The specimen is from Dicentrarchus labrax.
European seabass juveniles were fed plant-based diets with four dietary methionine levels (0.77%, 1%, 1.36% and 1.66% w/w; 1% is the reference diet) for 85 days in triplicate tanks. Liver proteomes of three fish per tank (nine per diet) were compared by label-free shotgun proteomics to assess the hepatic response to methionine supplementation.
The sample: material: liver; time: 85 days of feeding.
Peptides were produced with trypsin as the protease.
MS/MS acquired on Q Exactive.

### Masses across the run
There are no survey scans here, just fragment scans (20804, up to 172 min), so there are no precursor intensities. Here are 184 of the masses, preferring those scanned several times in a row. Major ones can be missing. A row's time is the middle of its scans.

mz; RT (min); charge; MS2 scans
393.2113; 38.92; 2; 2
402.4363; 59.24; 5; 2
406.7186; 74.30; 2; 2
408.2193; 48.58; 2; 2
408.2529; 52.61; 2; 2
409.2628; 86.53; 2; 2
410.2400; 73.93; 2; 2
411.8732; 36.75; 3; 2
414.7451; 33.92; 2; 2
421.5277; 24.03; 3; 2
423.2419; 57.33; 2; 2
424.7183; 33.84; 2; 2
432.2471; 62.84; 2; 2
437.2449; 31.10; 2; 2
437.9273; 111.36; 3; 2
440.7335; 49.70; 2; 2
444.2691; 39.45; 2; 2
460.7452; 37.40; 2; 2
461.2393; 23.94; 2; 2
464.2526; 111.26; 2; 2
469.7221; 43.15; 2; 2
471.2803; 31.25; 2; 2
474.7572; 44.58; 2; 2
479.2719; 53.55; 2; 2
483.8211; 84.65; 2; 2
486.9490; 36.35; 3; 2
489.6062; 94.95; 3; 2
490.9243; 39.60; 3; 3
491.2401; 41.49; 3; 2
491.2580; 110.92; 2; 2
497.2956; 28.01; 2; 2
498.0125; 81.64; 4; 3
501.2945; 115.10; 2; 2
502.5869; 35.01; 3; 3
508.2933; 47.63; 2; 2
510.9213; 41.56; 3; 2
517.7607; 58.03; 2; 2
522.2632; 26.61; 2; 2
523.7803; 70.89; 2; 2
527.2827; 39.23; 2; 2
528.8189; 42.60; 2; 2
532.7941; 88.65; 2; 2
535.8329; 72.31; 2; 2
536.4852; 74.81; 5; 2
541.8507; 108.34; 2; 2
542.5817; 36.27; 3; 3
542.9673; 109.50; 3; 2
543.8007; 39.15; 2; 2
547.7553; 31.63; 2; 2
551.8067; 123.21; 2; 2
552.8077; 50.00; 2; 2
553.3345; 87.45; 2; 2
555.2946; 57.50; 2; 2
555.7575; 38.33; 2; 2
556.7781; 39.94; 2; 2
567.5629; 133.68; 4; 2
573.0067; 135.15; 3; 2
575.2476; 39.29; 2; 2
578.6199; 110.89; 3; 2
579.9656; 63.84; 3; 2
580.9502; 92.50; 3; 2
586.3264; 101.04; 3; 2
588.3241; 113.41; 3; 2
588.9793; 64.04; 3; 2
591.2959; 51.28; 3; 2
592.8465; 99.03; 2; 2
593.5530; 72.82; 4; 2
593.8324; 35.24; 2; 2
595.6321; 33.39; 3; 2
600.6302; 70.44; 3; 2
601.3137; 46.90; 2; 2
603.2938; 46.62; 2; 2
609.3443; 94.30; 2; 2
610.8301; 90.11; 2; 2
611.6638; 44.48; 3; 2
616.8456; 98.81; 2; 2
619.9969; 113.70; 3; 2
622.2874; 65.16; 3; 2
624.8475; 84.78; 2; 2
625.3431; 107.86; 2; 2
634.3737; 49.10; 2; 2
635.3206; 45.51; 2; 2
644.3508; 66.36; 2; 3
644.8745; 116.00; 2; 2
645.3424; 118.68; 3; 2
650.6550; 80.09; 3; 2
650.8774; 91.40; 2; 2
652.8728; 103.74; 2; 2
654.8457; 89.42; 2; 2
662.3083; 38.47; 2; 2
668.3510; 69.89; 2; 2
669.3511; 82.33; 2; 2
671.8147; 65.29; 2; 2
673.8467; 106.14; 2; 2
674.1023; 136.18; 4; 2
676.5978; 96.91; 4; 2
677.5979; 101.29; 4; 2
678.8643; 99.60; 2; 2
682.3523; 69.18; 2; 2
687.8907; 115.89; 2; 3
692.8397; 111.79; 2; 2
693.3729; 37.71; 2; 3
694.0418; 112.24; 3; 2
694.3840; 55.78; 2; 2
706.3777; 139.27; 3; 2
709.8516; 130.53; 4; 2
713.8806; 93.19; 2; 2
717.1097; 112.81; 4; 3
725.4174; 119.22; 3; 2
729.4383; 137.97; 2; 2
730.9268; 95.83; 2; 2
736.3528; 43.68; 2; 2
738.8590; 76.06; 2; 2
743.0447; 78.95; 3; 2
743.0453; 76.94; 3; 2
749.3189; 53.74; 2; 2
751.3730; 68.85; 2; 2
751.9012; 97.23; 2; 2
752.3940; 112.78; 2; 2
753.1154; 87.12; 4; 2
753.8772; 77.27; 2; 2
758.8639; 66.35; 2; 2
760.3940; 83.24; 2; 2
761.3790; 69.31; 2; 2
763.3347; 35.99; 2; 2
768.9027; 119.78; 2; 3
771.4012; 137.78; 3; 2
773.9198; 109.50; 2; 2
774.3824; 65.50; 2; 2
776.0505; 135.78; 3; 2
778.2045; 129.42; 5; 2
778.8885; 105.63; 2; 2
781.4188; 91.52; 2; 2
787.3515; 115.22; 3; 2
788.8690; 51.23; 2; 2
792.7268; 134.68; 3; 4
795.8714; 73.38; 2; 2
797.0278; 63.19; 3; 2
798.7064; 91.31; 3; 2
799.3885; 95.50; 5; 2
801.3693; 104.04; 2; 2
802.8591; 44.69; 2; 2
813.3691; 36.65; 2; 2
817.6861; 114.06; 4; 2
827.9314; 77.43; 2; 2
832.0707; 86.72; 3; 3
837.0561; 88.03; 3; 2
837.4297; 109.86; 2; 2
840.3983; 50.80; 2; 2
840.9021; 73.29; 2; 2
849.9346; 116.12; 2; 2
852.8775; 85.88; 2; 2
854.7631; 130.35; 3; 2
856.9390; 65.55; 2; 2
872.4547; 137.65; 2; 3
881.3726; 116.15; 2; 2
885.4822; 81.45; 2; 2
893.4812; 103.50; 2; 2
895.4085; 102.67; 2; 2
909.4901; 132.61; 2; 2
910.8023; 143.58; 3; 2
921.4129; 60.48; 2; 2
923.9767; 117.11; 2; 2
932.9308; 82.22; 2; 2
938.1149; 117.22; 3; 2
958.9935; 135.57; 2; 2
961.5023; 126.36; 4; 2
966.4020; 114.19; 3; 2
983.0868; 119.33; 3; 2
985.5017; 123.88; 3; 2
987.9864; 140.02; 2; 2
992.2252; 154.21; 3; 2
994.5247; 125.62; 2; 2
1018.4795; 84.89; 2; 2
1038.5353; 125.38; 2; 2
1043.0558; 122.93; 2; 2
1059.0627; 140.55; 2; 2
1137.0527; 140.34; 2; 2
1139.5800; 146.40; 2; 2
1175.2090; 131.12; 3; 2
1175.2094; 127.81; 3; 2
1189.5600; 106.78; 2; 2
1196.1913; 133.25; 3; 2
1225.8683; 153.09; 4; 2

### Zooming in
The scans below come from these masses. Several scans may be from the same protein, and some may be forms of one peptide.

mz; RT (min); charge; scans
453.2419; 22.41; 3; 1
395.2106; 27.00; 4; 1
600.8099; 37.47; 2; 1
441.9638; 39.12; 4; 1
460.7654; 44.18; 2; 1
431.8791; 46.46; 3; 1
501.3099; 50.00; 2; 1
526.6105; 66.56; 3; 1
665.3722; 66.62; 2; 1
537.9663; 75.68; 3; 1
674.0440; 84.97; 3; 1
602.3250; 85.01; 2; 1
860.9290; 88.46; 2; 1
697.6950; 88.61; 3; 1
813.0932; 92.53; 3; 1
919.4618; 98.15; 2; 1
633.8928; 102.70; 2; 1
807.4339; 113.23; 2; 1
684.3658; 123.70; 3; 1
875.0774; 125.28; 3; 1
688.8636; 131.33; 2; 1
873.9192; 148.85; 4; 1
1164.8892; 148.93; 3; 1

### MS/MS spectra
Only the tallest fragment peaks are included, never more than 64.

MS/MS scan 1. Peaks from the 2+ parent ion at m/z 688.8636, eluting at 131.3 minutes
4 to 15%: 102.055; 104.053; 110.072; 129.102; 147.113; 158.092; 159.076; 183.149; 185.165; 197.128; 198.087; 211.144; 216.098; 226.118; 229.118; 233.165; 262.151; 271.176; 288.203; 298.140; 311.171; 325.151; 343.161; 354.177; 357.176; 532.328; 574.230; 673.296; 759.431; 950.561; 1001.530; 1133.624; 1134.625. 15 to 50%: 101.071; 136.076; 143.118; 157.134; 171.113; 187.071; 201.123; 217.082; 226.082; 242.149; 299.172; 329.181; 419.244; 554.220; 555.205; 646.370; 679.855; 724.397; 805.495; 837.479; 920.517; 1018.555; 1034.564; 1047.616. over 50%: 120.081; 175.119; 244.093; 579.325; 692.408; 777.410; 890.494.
Fragment assignments:
101.071  a1+
120.081  Imm-F
143.118  LG-CO internal
158.092  y1-NH3+
171.113  LG internal
175.119  y1+
201.123  IS internal
216.098  a2+
226.082  b2-H2O+
229.118  DI internal
244.093  b2+
262.151  y2+
325.151  b3-H2O+
343.161  b3+
554.220  b5-H2O+
555.205  b5-NH3+
579.325  y5+
679.855  prec-H2O++
692.408  y6+
805.495  y7+
920.517  y8+
1034.564  y9+
1133.624  y10+
1134.625  y10+ iso1
Best candidate: QDVNDILGFISR
Estimated probability: 0.99
Also possible: n/a
From: C-type lectin domain-containing protein (A0A8C4HD09)

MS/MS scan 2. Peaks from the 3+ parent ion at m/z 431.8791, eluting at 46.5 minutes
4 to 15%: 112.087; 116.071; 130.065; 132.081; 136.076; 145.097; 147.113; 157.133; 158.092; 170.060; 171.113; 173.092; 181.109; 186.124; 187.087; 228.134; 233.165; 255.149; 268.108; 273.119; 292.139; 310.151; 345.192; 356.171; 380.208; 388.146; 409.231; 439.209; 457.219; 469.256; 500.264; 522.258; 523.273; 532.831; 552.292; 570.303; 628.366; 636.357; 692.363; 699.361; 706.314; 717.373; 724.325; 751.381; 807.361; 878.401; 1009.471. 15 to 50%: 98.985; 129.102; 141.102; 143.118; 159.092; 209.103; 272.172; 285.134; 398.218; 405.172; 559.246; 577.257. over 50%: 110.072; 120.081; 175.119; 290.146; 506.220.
Fragment assignments:
110.072  Imm-H
112.087  Imm-R-NH3
120.081  Imm-F
145.097  AT-CO internal
158.092  y1-NH3+
173.092  AT internal
175.119  y1+
181.109  HA-CO internal
209.103  HA internal
233.165  a2+
273.119  y2-NH3+
285.134  FH internal
290.146  y2+
292.139  HAT-H2O internal
310.151  HAT internal
356.171  FHA internal
380.208  b3-H2O+
388.146  y3-NH3+
398.218  b3+
405.172  y3+
457.219  FHAT internal
469.256  b4+
506.220  y4+
552.292  b5-H2O+
559.246  y5-H2O+
570.303  b5+
577.257  y5+
699.361  b6-H2O+
706.314  y6-H2O+
717.373  b6+
724.325  y6+
807.361  y7-H2O+
878.401  y8-H2O+
Best candidate: LFHATFATDDR
Estimated probability: 0.99
Also possible: n/a
From: Enoyl-CoA hydratase, mitochondrial (echs1, A0A8C4DBT5)

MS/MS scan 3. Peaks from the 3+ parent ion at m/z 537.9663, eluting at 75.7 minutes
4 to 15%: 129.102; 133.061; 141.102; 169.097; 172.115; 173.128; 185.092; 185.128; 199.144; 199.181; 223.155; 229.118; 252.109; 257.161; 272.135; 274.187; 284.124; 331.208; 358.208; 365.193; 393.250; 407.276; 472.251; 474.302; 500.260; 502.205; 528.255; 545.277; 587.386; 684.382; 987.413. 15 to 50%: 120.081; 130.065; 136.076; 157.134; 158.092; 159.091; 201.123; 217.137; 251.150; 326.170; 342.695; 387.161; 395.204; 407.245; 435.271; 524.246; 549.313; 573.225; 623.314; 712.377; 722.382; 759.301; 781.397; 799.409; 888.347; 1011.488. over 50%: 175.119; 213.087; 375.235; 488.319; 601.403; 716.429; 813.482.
Fragment assignments:
136.076  Imm-Y
157.134  a2+
158.092  y1-NH3+
173.128  TV-CO internal
175.119  y1+
185.092  SP internal
185.128  b2+
201.123  TV internal
213.087  PD internal
223.155  LH-CO internal
229.118  DL internal
251.150  LH internal
252.109  HN internal
257.161  y2-NH3+
274.187  y2+
326.170  PDL internal
358.208  y3-NH3+
365.193  LHN internal
375.235  y3+
407.245  y7++
407.276  a4+
435.271  b4+
488.319  y4+
502.205  HNYS internal
528.255  LHNY internal
549.313  b5+
601.403  y5+
684.382  a6+
712.377  b6+
716.429  y6+
781.397  b7-H2O+
799.409  b7+
813.482  y7+
1011.488  b9+
Best candidate: AILHNYSPDLITVR
Estimated probability: 0.99
Also possible: n/a
From: Complement C3 (LOC127354389, A0A8C4HN87)

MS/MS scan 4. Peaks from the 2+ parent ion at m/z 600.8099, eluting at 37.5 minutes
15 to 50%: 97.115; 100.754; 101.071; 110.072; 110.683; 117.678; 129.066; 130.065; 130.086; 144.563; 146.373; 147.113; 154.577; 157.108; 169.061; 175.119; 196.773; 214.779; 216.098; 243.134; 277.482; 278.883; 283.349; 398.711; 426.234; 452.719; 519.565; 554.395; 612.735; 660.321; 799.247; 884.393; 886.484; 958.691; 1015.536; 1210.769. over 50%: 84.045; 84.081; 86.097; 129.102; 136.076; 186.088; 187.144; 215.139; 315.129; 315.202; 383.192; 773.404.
Fragment assignments:
84.045  Imm-E-H2O
84.081  Imm-K-NH3
86.097  Imm-L/I
129.102  y1-H2O+
130.086  y1-NH3+
147.113  y1+
169.061  b2-NH3+
186.088  b2+
315.129  b3+
315.202  y3+
426.234  y4-H2O+
660.321  y6+
773.404  y7+
886.484  y8+
1015.536  y9+
Best candidate: ANEILTDEPAK
Estimated probability: 0.99
Also possible: n/a
From: protein disulfide-isomerase (txndc5, A0A8C4GKD9)

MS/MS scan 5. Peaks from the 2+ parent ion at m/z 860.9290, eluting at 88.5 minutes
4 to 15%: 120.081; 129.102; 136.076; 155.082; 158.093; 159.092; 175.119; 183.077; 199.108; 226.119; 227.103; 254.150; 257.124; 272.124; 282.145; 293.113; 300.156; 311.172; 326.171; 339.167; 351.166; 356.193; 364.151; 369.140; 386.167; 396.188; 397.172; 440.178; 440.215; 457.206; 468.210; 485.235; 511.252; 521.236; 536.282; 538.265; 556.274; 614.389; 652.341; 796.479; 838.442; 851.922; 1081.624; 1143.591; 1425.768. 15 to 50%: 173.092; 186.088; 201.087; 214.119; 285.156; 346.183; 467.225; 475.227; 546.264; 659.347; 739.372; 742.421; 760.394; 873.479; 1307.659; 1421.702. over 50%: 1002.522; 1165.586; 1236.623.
Fragment assignments:
136.076  Imm-Y
158.093  y1-NH3+
173.092  a2+
175.119  y1+
183.077  b2-H2O+
186.088  NA internal
201.087  b2+
214.119  VN internal
257.124  NAA internal
282.145  b3-H2O+
285.156  AVN internal
293.113  YE internal
300.156  b3+
346.183  y3+
356.193  AVNA internal
364.151  AYE internal
396.188  b4-H2O+
397.172  b4-NH3+
467.225  b5-H2O+
468.210  b5-NH3+
475.227  y4+
485.235  b5+
538.265  b6-H2O+
546.264  y5+
556.274  b6+
659.347  y6+
760.394  y7+
851.922  prec-H2O++
873.479  y8+
1002.522  y9+
1165.586  y10+
1236.623  y11+
1307.659  y12+
1421.702  y13+
Best candidate: EAVNAAYELTLAEGNR
Estimated probability: 0.99
Also possible: n/a
From: Enoyl-CoA hydratase, mitochondrial (echs1, A0A8C4DBT5)

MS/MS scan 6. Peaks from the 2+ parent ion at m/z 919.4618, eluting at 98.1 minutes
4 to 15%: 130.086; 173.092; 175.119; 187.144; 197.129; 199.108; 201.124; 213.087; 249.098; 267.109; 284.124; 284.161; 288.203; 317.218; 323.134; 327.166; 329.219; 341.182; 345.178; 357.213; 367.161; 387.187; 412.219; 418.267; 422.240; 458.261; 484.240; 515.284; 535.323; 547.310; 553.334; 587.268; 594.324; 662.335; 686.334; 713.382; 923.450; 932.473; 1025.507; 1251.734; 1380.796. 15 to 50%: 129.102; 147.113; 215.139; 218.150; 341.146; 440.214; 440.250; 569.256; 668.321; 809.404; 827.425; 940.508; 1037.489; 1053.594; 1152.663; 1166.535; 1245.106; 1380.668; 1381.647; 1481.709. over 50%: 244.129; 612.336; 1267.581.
Fragment assignments:
129.102  y1-H2O+
130.086  y1-NH3+
147.113  y1+
201.124  y2-NH3+
218.150  y2+
244.129  b3+
317.218  y3+
329.219  a4+
357.213  b4+
418.267  y4+
440.250  b5-H2O+
458.261  b5+
547.310  y5+
553.334  b6-H2O+
662.335  y6+
809.404  y7+
923.450  y8+
1037.489  y9+
1166.535  y10+
1267.581  y11+
1380.668  y12+
1481.709  y13+
Best candidate: SGVLTLTENNFDETVAK
Estimated probability: 0.99
Also possible: n/a
From: protein disulfide-isomerase (txndc5, A0A8C4GKD9)
Likely also present: EATGVEVVLINTPPGDVK (2+), giving y5+ 515.284, b6+ 587.268, y6+ 612.336, b7+ 686.334, y7+ 713.382, y8+ 827.425, y9+ 940.508, y10+ 1053.594, y11+ 1152.663, y12+ 1251.734

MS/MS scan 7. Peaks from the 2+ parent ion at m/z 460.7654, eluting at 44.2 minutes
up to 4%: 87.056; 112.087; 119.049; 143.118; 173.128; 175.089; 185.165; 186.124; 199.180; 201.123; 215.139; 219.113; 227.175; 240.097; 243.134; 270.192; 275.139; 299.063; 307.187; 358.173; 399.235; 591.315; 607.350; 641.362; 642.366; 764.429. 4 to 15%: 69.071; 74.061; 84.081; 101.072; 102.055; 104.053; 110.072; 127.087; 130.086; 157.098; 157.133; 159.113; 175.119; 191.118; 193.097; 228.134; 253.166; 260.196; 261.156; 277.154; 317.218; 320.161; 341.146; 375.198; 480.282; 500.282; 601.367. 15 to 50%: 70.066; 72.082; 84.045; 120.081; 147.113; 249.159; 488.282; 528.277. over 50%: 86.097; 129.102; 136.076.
Fragment assignments:
72.082  Imm-V
84.081  Imm-K-NH3
86.097  Imm-L/I
87.056  Imm-N
129.102  a2+
130.086  y1-NH3+
136.076  Imm-Y
147.113  y1+
157.098  b2+
199.180  IL-CO internal
227.175  IL internal
228.134  LN internal
249.159  YI-CO internal
261.156  y2+
277.154  YI internal
320.161  b3+
358.173  y3-NH3+
375.198  y3+
488.282  y4+
601.367  y5+
642.366  b6-H2O+
764.429  y6+
Best candidate: GVYILNNK
Estimated probability: 0.99
Also possible: n/a
From: Complement C3 (LOC127354389, A0A8C4HN87)

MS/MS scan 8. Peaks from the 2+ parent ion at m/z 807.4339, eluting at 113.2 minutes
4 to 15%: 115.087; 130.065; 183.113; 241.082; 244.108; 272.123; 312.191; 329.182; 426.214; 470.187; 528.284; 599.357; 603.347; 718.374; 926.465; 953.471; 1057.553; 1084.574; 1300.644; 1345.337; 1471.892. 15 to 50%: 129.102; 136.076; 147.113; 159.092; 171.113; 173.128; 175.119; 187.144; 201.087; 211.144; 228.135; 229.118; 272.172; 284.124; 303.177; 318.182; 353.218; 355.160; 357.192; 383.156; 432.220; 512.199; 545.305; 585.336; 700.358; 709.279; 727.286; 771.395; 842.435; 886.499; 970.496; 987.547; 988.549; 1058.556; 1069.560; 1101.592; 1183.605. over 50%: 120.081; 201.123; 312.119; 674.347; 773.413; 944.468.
Fragment assignments:
120.081  Imm-F
171.113  b2+
175.119  y1+
272.172  y2+
318.182  b3+
432.220  GFLN internal
528.284  b5-NH3+
545.305  b5+
585.336  y5+
700.358  y6+
771.395  y7+
842.435  y8+
953.471  y9-NH3+
970.496  y9+
1069.560  y10+
1183.605  y11+
Best candidate: LGFLNVQAADEALPR
Estimated probability: 0.99
Also possible: n/a
From: Glycerol-3-phosphate dehydrogenase, mitochondrial (gpd2, A0A8C4ITY8)

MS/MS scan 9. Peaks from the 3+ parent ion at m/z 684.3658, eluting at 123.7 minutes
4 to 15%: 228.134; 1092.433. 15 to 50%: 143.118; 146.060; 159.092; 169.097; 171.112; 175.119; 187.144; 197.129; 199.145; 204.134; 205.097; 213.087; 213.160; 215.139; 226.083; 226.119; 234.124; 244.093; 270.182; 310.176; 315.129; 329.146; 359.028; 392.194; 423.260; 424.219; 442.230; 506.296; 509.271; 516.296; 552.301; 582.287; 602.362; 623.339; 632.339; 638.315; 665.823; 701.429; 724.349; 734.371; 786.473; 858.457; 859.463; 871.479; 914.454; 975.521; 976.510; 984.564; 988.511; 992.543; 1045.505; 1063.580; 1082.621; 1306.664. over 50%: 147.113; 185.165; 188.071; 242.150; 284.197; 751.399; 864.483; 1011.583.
Fragment assignments:
147.113  y1+
185.165  a2+
213.160  b2+
310.176  y2+
315.129  NEA internal
329.146  EAQ internal
423.260  y3+
442.230  EAQL internal
552.301  y4+
623.339  y5+
632.339  b6+
734.371  y6-NH3+
751.399  y6+
859.463  b8+
864.483  y7+
975.521  y8-NH3+
976.510  y17++
988.511  b9+
992.543  y8+
1063.580  y9+
1306.664  y11+
Best candidate: VLSANFINEAQLQAELYK
Estimated probability: 0.98
Also possible: n/a
From: Vitellogenin domain-containing protein (apobb.1, A0A8C4GX89)
Likely also present: LGIAPQIQDLLGK (2+), giving b2+ 171.112, y2+ 204.134, b3+ 284.197, y7+ 786.473, y9+ 1011.583, y10+ 1082.621

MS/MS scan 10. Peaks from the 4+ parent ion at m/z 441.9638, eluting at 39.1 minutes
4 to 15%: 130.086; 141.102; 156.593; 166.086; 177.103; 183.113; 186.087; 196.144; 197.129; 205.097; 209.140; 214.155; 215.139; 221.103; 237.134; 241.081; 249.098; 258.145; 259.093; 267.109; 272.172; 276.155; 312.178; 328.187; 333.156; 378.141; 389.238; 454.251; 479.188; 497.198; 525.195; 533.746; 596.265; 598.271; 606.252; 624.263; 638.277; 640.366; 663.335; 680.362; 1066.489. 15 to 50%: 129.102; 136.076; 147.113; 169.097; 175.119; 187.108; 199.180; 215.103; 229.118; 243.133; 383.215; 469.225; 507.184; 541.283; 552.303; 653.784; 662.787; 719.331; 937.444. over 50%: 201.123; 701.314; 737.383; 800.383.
Fragment assignments:
156.593  y2++
175.119  y1+
187.108  a2+
201.123  DL-CO internal
209.140  HV-CO internal
215.103  b2+
215.139  IE-CO internal
229.118  DL internal
237.134  HV internal
241.081  EE-H2O internal
243.133  IE internal
249.098  EH-H2O internal
259.093  EE internal
267.109  EH internal
312.178  y2+
328.187  b3+
383.215  y3+
454.251  y4+
469.225  y8++
525.195  EEEH internal
533.746  y9++
541.283  y5+
552.303  b5-H2O+
598.271  y10++
653.784  y11-H2O++
662.787  y11++
701.314  y6+
719.331  y12++
800.383  y7+
937.444  y8+
1066.489  y9+
Best candidate: VDLIEEEHVC(cam)SAAHR
Estimated probability: 0.99
Also possible: n/a
From: Complement C3 (LOC127354389, A0A8C4HN87)
Likely also present: FGQYLEK (2+), giving y1+ 147.113, b2+ 205.097, y2+ 276.155, b3+ 333.156, y3+ 389.238, y5+ 680.362, y6+ 737.383

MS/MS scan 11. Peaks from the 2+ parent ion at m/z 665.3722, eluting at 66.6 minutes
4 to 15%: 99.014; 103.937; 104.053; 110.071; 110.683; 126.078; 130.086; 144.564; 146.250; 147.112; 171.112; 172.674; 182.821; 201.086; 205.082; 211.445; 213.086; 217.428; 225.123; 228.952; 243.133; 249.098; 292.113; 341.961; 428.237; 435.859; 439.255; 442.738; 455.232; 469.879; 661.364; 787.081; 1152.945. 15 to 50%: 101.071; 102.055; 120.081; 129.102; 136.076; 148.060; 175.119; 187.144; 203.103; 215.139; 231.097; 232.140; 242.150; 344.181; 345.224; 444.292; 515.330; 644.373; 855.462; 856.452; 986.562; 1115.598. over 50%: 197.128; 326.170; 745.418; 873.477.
Fragment assignments:
101.071  Imm-Q
102.055  Imm-E
171.112  AV internal
175.119  y1+
187.144  a2+
197.128  b2-H2O+
201.086  EA internal
203.103  TE-CO internal
213.086  TE-H2O internal
215.139  b2+
225.123  EL-H2O internal
231.097  TE internal
232.140  y2+
242.150  LQ internal
243.133  EL internal
326.170  b3-H2O+
344.181  b3+
345.224  y3+
428.237  y8-H2O++
439.255  b4-H2O+
444.292  y4+
515.330  y5+
644.373  y6+
745.418  y7+
855.462  y8-H2O+
856.452  y8-NH3+
873.477  y8+
986.562  y9+
1115.598  y10+
Best candidate: ITELQTEAVIGR
Estimated probability: 0.99
Also possible: n/a
From: RNA helicase (dhx58, A0A8C4NUI7)

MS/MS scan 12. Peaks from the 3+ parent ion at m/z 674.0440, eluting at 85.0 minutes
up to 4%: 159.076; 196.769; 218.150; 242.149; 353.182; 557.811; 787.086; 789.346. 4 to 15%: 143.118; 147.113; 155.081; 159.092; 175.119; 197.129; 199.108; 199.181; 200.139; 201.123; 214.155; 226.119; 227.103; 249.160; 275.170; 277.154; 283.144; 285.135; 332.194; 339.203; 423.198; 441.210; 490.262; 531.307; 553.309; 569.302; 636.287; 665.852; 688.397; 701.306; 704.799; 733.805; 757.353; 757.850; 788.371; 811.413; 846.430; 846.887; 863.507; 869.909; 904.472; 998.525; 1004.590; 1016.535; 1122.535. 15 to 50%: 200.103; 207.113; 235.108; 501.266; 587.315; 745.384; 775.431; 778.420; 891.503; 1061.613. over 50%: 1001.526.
Fragment assignments:
147.113  y1+
159.076  a2+
200.139  y2-H2O+
201.123  y2-NH3+
218.150  y2+
275.170  y3+
332.194  y4+
339.203  LPQ internal
423.198  b4-NH3+
441.210  PGTGGA internal
490.262  y6+
531.307  b10++
553.309  b5+
569.302  y7-H2O+
587.315  y7+
745.384  y9+
778.420  b7+
846.430  y10+
863.507  a8+
891.503  b8+
998.525  y12-H2O+
1004.590  b9+
1016.535  y12+
1061.613  b10+
Best candidate: GERPLPQILGLTASPGTGGAK
Estimated probability: 0.99
Also possible: n/a
From: RNA helicase (dhx58, A0A8C4NUI7)

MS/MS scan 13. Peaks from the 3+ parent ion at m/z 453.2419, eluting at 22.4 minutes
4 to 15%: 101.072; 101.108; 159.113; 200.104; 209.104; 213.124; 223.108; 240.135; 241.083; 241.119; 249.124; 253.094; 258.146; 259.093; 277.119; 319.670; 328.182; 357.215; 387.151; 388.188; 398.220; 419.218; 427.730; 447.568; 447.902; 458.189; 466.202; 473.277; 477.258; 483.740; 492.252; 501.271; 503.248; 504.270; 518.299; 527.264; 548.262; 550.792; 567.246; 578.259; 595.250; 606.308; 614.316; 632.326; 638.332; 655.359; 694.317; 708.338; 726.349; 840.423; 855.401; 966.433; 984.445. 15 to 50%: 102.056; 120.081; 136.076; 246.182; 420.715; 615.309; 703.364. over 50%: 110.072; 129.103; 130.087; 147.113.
Fragment assignments:
101.072  Imm-Q
101.108  a1+
102.056  Imm-E
110.072  Imm-H
120.081  Imm-F
129.103  y1-H2O+
130.087  y1-NH3+
147.113  y1+
200.104  AQ internal
209.104  HA internal
240.135  b2-H2O+
241.083  EE-H2O internal
241.119  b2-NH3+
246.182  y2+
249.124  EF-CO internal
258.146  b2+
259.093  EE internal
277.119  EF internal
319.670  b5-NH3++
328.182  b5++
357.215  y3-H2O+
387.151  QEE internal
388.188  b3-NH3+
398.220  FLH internal
419.218  b7-NH3++
420.715  y7++
427.730  b7++
447.568  prec-NH3+++
447.902  prec-NH3+++ iso1
458.189  AQEE internal
466.202  HAQE internal
477.258  y8++
483.740  b8-NH3++
492.252  b8++
501.271  b4-NH3+
504.270  y4+
518.299  b4+
527.264  EFLH internal
548.262  b9-NH3++
550.792  y9++
606.308  b10++
614.316  y5-H2O+
615.309  y10++
632.326  y5+
638.332  b5-NH3+
655.359  b5+
703.364  y6+
840.423  y7+
Best candidate: KEFLHAQEEVK
Estimated probability: 0.99
Also possible: n/a
From: 26S proteasome regulatory subunit 6B (psmc4, A0A8C4DJ09)

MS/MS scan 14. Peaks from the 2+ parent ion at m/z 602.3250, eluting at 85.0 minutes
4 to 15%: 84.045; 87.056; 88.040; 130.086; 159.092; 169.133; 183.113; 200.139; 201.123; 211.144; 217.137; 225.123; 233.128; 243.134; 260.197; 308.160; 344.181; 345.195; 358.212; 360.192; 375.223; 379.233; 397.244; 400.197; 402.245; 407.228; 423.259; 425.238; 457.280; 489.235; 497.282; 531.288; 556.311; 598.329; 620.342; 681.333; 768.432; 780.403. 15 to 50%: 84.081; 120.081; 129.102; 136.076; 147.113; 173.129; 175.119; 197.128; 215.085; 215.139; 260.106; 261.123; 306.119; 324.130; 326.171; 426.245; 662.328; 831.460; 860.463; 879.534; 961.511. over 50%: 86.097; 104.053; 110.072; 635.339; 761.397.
Fragment assignments:
84.045  Imm-E-H2O
86.097  Imm-L/I
87.056  Imm-N
104.053  Imm-M
175.119  y1+
215.139  a2+
225.123  b2-H2O+
243.134  b2+
326.171  b3-H2O+
344.181  b3+
402.245  y3+
425.238  b4-H2O+
531.288  y4+
662.328  y5+
761.397  y6+
860.463  y7+
961.511  y8+
Best candidate: ELTVVMENLR
Estimated probability: 0.99
Also possible: n/a
From: Adipocyte plasma membrane-associated protein (apmap, A0A8C4H7L1)

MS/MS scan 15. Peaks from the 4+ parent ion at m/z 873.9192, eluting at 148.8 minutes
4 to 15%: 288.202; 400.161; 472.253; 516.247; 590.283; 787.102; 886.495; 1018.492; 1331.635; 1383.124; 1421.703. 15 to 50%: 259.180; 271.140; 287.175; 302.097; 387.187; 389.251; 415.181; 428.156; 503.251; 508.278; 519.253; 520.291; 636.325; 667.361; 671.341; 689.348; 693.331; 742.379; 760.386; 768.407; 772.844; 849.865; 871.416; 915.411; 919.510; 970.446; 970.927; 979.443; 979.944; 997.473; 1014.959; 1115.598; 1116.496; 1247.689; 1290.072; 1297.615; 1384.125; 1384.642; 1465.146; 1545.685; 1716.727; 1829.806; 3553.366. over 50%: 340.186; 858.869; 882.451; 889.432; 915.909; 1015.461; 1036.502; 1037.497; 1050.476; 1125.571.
Fragment assignments:
271.140  AAQ internal
288.202  y2+
340.186  IPE internal
387.187  SVAE internal
389.251  y3+
503.251  PEIY internal
520.291  y4+
590.283  PEIYS internal
667.361  y5+
689.348  PEIYSV internal
768.407  y6+
772.844  y13++
849.865  y15-H2O++
858.869  y15++
882.451  y7+
915.411  y16++
915.909  y16++ iso1
970.927  y17-NH3++
979.443  y17++
979.944  y17++ iso1
997.473  y8+
1014.959  y18++
1015.461  y18++ iso1
1050.476  y19++
1115.598  b10+
1125.571  y9+
1297.615  y11+
1384.642  y12+
1716.727  y15+
1829.806  y16+
Best candidate: LIPEIYSVAEFMAAQLGDC(cam)SGDKDNTFMTLR
Estimated probability: 0.99
Also possible: n/a
From: Vitellogenin domain-containing protein (apobb.1, A0A8C4GX89)

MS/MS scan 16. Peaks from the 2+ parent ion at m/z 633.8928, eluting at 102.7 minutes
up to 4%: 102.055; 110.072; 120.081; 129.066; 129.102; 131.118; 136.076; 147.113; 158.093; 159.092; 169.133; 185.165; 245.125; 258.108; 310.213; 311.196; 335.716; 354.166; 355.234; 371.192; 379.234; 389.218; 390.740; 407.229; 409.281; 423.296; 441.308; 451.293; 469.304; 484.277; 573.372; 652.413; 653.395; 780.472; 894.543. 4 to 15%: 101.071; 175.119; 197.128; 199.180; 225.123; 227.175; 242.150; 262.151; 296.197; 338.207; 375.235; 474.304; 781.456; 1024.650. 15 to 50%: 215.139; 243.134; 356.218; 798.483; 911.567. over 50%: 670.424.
Fragment assignments:
101.071  Imm-Q
102.055  a1+
158.093  y1-NH3+
169.133  PV-CO internal
175.119  y1+
197.128  PV internal
199.180  LL-CO internal
215.139  a2+
225.123  b2-H2O+
227.175  LL internal
242.150  LQ internal
243.134  b2+
245.125  y2-NH3+
262.151  y2+
296.197  PVV internal
335.716  y6++
338.207  b3-H2O+
355.234  LLQ internal
356.218  b3+
375.235  y3+
390.740  y7-H2O++
409.281  PVVI internal
441.308  a4+
451.293  b4-H2O+
469.304  b4+
474.304  y4+
573.372  y5+
652.413  y6-H2O+
653.395  y6-NH3+
670.424  y6+
780.472  y7-H2O+
781.456  y7-NH3+
798.483  y7+
894.543  y8-NH3+
911.567  y8+
1024.650  y9+
Best candidate: ELLLQPVVISR
Estimated probability: 0.99
Also possible: n/a
From: Actin-related protein 2/3 complex subunit 4 (arpc4l, A0A8C4FAL4)

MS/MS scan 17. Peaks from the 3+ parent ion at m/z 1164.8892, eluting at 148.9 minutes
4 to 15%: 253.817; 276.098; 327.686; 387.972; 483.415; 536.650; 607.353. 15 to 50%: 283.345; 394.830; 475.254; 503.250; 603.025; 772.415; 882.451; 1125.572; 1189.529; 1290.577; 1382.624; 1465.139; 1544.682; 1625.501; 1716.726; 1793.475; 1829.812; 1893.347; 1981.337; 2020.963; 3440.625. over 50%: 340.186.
The same neutral mass as scan 15, at another charge and at about the same time. The peaks in common include scan 15's y7+, y9+, y15+ and y16+.
Fragment assignments:
340.186  IPE internal
503.250  PEIY internal
882.451  y7+
1125.572  y9+
1189.529  y21++
1382.624  y25++
1544.682  y13+
1716.726  y15+
1829.812  y16+
Best candidate: LIPEIYSVAEFMAAQLGDC(cam)SGDKDNTFMTLR
Estimated probability: 0.60
Also possible: other [0.40]
From: Vitellogenin domain-containing protein (apobb.1, A0A8C4GX89), if the peptide is right

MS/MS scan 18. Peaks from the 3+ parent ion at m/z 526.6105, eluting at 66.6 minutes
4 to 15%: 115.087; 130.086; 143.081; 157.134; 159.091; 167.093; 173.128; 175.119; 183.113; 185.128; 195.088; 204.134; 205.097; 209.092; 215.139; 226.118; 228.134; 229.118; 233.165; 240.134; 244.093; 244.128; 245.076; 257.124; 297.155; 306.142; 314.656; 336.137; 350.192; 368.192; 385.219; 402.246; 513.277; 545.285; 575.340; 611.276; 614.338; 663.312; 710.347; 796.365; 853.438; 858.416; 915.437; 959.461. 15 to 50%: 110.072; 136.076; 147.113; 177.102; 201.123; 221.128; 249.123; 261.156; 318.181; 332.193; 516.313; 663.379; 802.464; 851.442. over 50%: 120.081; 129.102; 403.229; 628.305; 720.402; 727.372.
Fragment assignments:
115.087  AA-CO internal
120.081  b2-H2O++
129.102  y1-H2O+
130.086  y1-NH3+
143.081  AA internal
147.113  y1+
157.134  LA-CO internal
177.102  GF-CO internal
185.128  LA internal
205.097  GF internal
240.134  b2-NH3+
244.093  QD internal
244.128  y2-NH3+
257.124  QQ internal
261.156  y2+
306.142  b5-NH3++
314.656  b5++
318.181  GFL internal
332.193  y3+
336.137  MGF internal
368.192  b3-NH3+
385.219  b3+
403.229  y4+
513.277  b4+
516.313  y5+
611.276  b5-NH3+
628.305  b5+
663.379  y6+
710.347  b6-NH3+
720.402  y7+
727.372  b6+
851.442  y8+
858.416  b7+
915.437  b8+
Best candidate: KQQQDVMGFLAANK
Estimated probability: 0.99
Also possible: n/a
From: SH3 domain-binding glutamic acid-rich-like protein (A0A8C4HU80)

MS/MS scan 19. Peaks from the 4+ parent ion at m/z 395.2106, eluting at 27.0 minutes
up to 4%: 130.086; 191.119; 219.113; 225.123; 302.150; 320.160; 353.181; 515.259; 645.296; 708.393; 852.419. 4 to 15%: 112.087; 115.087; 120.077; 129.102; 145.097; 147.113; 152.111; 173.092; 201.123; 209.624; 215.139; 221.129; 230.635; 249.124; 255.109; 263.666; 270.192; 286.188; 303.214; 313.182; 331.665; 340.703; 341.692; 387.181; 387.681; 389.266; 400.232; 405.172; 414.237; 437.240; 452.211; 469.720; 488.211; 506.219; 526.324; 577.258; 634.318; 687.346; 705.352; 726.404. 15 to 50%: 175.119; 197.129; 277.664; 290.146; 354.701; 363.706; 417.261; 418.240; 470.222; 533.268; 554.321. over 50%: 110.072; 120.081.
Fragment assignments:
110.072  Imm-H
112.087  Imm-R-NH3
120.081  Imm-F
129.102  y1-H2O+
130.086  y1-NH3+
145.097  AT-CO internal
147.113  y1+
152.111  y2++
173.092  AT internal
191.119  FA-CO internal
209.624  y3++
219.113  FA internal
221.129  TF-CO internal
249.124  TF internal
270.192  b2+
277.664  b4++
286.188  y2-NH3+
302.150  ATF-H2O internal
303.214  y2+
313.182  b5++
320.160  ATF internal
353.181  y6++
354.701  b6-H2O++
363.706  b6++
389.266  a3+
400.232  b3-NH3+
417.261  b3+
418.240  y3+
437.240  b7++
488.211  TDDR internal
515.259  y4-H2O+
526.324  a4+
533.268  y4+
554.321  b4+
634.318  y5+
687.346  y6-H2O+
705.352  y6+
708.393  b6-H2O+
726.404  b6+
852.419  y7+
Best candidate: RLFHATFATDDRK
Estimated probability: 0.99
Also possible: n/a
From: Enoyl-CoA hydratase, mitochondrial (echs1, A0A8C4DBT5)

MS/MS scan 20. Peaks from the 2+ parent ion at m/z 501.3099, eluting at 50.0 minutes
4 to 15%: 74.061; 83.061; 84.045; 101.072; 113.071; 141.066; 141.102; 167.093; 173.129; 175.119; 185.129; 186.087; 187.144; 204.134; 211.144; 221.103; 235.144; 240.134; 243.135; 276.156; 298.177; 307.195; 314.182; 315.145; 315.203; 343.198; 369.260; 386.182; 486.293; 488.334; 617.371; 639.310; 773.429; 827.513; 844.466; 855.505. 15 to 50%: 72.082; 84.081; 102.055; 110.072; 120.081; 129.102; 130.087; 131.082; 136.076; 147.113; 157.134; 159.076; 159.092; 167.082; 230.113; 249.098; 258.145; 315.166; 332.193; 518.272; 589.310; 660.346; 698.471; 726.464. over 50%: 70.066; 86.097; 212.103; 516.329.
Fragment assignments:
70.066  Imm-P
72.082  Imm-V
84.045  Imm-E-H2O
84.081  Imm-K-NH3
86.097  Imm-L/I
102.055  Imm-E
120.081  Imm-F
129.102  y1-H2O+
130.087  y1-NH3+
147.113  y1+
258.145  y2-H2O+
276.156  y2+
307.195  b5++
369.260  b3+
486.293  y4+
488.334  a4+
516.329  b4+
698.471  a6+
726.464  b6+
827.513  a7+
855.505  b7+
Best candidate: RVIFPLEK
Estimated probability: 0.98
Also possible: n/a
From: H/ACA ribonucleoprotein complex subunit DKC1 (dkc1, A0A8C4E0R6)

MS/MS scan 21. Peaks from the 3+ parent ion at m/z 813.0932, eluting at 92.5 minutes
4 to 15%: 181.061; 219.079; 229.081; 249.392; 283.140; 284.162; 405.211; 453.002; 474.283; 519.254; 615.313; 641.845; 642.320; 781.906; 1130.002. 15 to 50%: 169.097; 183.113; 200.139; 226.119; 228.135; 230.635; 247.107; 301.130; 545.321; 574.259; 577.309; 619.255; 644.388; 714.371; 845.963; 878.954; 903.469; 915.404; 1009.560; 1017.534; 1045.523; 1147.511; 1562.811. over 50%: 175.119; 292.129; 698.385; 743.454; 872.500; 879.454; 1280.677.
Fragment assignments:
169.097  PA internal
175.119  y1+
200.139  IN-CO internal
228.135  IN internal
283.140  PAN internal
292.129  b3+
405.211  b4+
474.283  y3+
519.254  b5+
545.321  y4+
615.313  b6-NH3+
644.388  y5+
743.454  y6+
781.906  y14++
845.963  y15++
872.500  y7+
903.469  y16++
1009.560  y8+
1280.677  y11+
1562.811  y14+
Best candidate: SGFINLDKPANPSSHEVVAWIR
Estimated probability: 0.99
Also possible: n/a
From: H/ACA ribonucleoprotein complex subunit DKC1 (dkc1, A0A8C4E0R6)

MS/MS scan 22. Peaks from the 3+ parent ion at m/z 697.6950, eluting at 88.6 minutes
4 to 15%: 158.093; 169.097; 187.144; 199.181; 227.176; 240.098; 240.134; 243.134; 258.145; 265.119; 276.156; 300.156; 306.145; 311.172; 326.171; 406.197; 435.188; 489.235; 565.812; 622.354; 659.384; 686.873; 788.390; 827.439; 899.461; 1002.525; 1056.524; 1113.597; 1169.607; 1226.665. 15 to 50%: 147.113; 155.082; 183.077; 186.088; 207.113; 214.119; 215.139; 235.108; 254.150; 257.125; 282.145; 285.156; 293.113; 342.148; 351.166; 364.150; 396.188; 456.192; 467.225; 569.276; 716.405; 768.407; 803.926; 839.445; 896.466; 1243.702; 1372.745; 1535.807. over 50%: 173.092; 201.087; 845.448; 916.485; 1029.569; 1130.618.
Against scan 5, the neutral mass is about 370.22 Da heavier. Shared peaks include that scan's b2+ and b3+. Shifted by that mass: scan 5's y3+ to 716.405 (y6+ here), y4+ to 845.448 (y7+ here), y5+ to 916.485 (y8+ here), y6+ to 1029.569 (y9+ here), y7+ to 1130.618 (y10+ here).
Fragment assignments:
147.113  y1+
158.093  NA-CO internal
173.092  a2+
183.077  b2-H2O+
186.088  NA internal
187.144  LT-CO internal
201.087  b2+
207.113  AY-CO internal
214.119  VN internal
215.139  LT internal
235.108  AY internal
243.134  EL internal
257.125  NAA internal
258.145  y2-H2O+
265.119  YE-CO internal
276.156  y2+
282.145  b3-H2O+
285.156  AVN internal
293.113  YE internal
300.156  b3+
306.145  AAY internal
364.150  AYE internal
396.188  b4-H2O+
406.197  YEL internal
435.188  AAYE internal
467.225  b5-H2O+
565.812  y10++
622.354  y11++
659.384  y5+
686.873  y12++
716.405  y6+
768.407  y13++
803.926  y14++
827.439  y7-H2O+
839.445  y15++
845.448  y7+
896.466  y16++
899.461  y8-NH3+
916.485  y8+
1029.569  y9+
1113.597  y10-NH3+
1130.618  y10+
1226.665  y11-NH3+
1243.702  y11+
1372.745  y12+
1535.807  y13+
Best candidate: EAVNAAYELTLAEGNRLEK
Estimated probability: 0.99
Also possible: n/a
From: Enoyl-CoA hydratase, mitochondrial (echs1, A0A8C4DBT5)

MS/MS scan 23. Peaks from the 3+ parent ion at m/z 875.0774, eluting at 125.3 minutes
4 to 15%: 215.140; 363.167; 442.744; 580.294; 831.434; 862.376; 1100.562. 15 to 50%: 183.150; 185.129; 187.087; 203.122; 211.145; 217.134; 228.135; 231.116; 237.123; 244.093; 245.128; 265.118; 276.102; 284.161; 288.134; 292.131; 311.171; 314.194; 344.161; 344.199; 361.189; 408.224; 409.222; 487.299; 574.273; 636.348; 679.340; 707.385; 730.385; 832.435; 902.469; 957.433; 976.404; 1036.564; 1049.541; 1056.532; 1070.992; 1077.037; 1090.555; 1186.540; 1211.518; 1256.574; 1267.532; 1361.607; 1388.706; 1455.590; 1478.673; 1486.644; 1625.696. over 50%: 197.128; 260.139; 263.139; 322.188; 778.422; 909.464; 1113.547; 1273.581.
Fragment assignments:
228.135  GLG internal
260.139  a2+
284.161  PVS internal
288.134  b2+
292.131  GYA internal
322.188  y2+
574.273  y4+
976.404  y7+
1267.532  y10+
1455.590  y12+
1625.696  y14+
Best candidate: TWPVSLGSGLGLGMGYANC(cam)QHDFR
Estimated probability: 0.90
Also possible: n/a
From: MICOS complex subunit MIC10 (LOC127372582, A0A8C4EDJ8)

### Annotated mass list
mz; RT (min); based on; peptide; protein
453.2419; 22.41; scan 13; KEFLHAQEEVK; psmc4
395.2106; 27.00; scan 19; RLFHATFATDDRK; echs1
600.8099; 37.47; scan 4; ANEILTDEPAK; txndc5
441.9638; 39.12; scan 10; VDLIEEEHVC(cam)SAAHR; Complement C3 (A0A8C4HN87)
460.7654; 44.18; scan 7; GVYILNNK; Complement C3 (A0A8C4HN87)
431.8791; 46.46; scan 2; LFHATFATDDR; echs1
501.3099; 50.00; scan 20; RVIFPLEK; dkc1
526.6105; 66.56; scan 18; KQQQDVMGFLAANK; SH3 domain-binding glutamic acid-rich-like protein (A0A8C4HU80)
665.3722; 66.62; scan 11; ITELQTEAVIGR; dhx58
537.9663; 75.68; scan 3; AILHNYSPDLITVR; Complement C3 (A0A8C4HN87)
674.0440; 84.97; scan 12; GERPLPQILGLTASPGTGGAK; dhx58
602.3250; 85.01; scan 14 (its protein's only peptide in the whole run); ELTVVMENLR; apmap (rests on one peptide)
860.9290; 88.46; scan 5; EAVNAAYELTLAEGNR; echs1
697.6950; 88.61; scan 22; EAVNAAYELTLAEGNRLEK; echs1
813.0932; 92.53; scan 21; SGFINLDKPANPSSHEVVAWIR; dkc1
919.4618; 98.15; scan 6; SGVLTLTENNFDETVAK; txndc5
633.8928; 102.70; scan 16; ELLLQPVVISR; arpc4l
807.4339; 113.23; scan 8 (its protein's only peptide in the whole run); LGFLNVQAADEALPR; gpd2 (rests on one peptide)
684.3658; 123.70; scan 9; VLSANFINEAQLQAELYK; apobb.1
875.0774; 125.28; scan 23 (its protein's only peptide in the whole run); TWPVSLGSGLGLGMGYANC(cam)QHDFR; MICOS complex subunit MIC10 (A0A8C4EDJ8) (rests on one peptide)
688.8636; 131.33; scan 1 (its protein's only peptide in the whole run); QDVNDILGFISR; C-type lectin domain-containing protein (A0A8C4HD09) (rests on one peptide)
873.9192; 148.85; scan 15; LIPEIYSVAEFMAAQLGDC(cam)SGDKDNTFMTLR; apobb.1
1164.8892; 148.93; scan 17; LIPEIYSVAEFMAAQLGDC(cam)SGDKDNTFMTLR (uncertain); apobb.1, if the peptide is right

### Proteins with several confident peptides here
- Scans 2, 5, 19 and 22: 4 peptides of Enoyl-CoA hydratase, mitochondrial (echs1, A0A8C4DBT5). These scans cover residues 268-299 of its 316 residues.
- Scans 3, 7 and 10: 3 peptides of Complement C3 (LOC127354389, A0A8C4HN87). These scans cover residues 588-595 and 834-862 of its 1641 residues.
- Scans 4 and 6: 2 peptides of protein disulfide-isomerase (txndc5, A0A8C4GKD9). These scans cover residues 320-330 and 335-351 of its 445 residues.
- Scans 9 and 15: 2 peptides of Vitellogenin domain-containing protein (apobb.1, A0A8C4GX89). These scans cover residues 443-473 and 1697-1714 of its 3807 residues. Scan 17 may belong here too.
- Scans 11 and 12: 2 peptides of RNA helicase (dhx58, A0A8C4NUI7). These scans cover residues 160-180 and 522-533 of its 679 residues.
- Scans 20 and 21: 2 peptides of H/ACA ribonucleoprotein complex subunit DKC1 (dkc1, A0A8C4E0R6). These scans cover residues 85-106 and 280-287 of its 504 residues.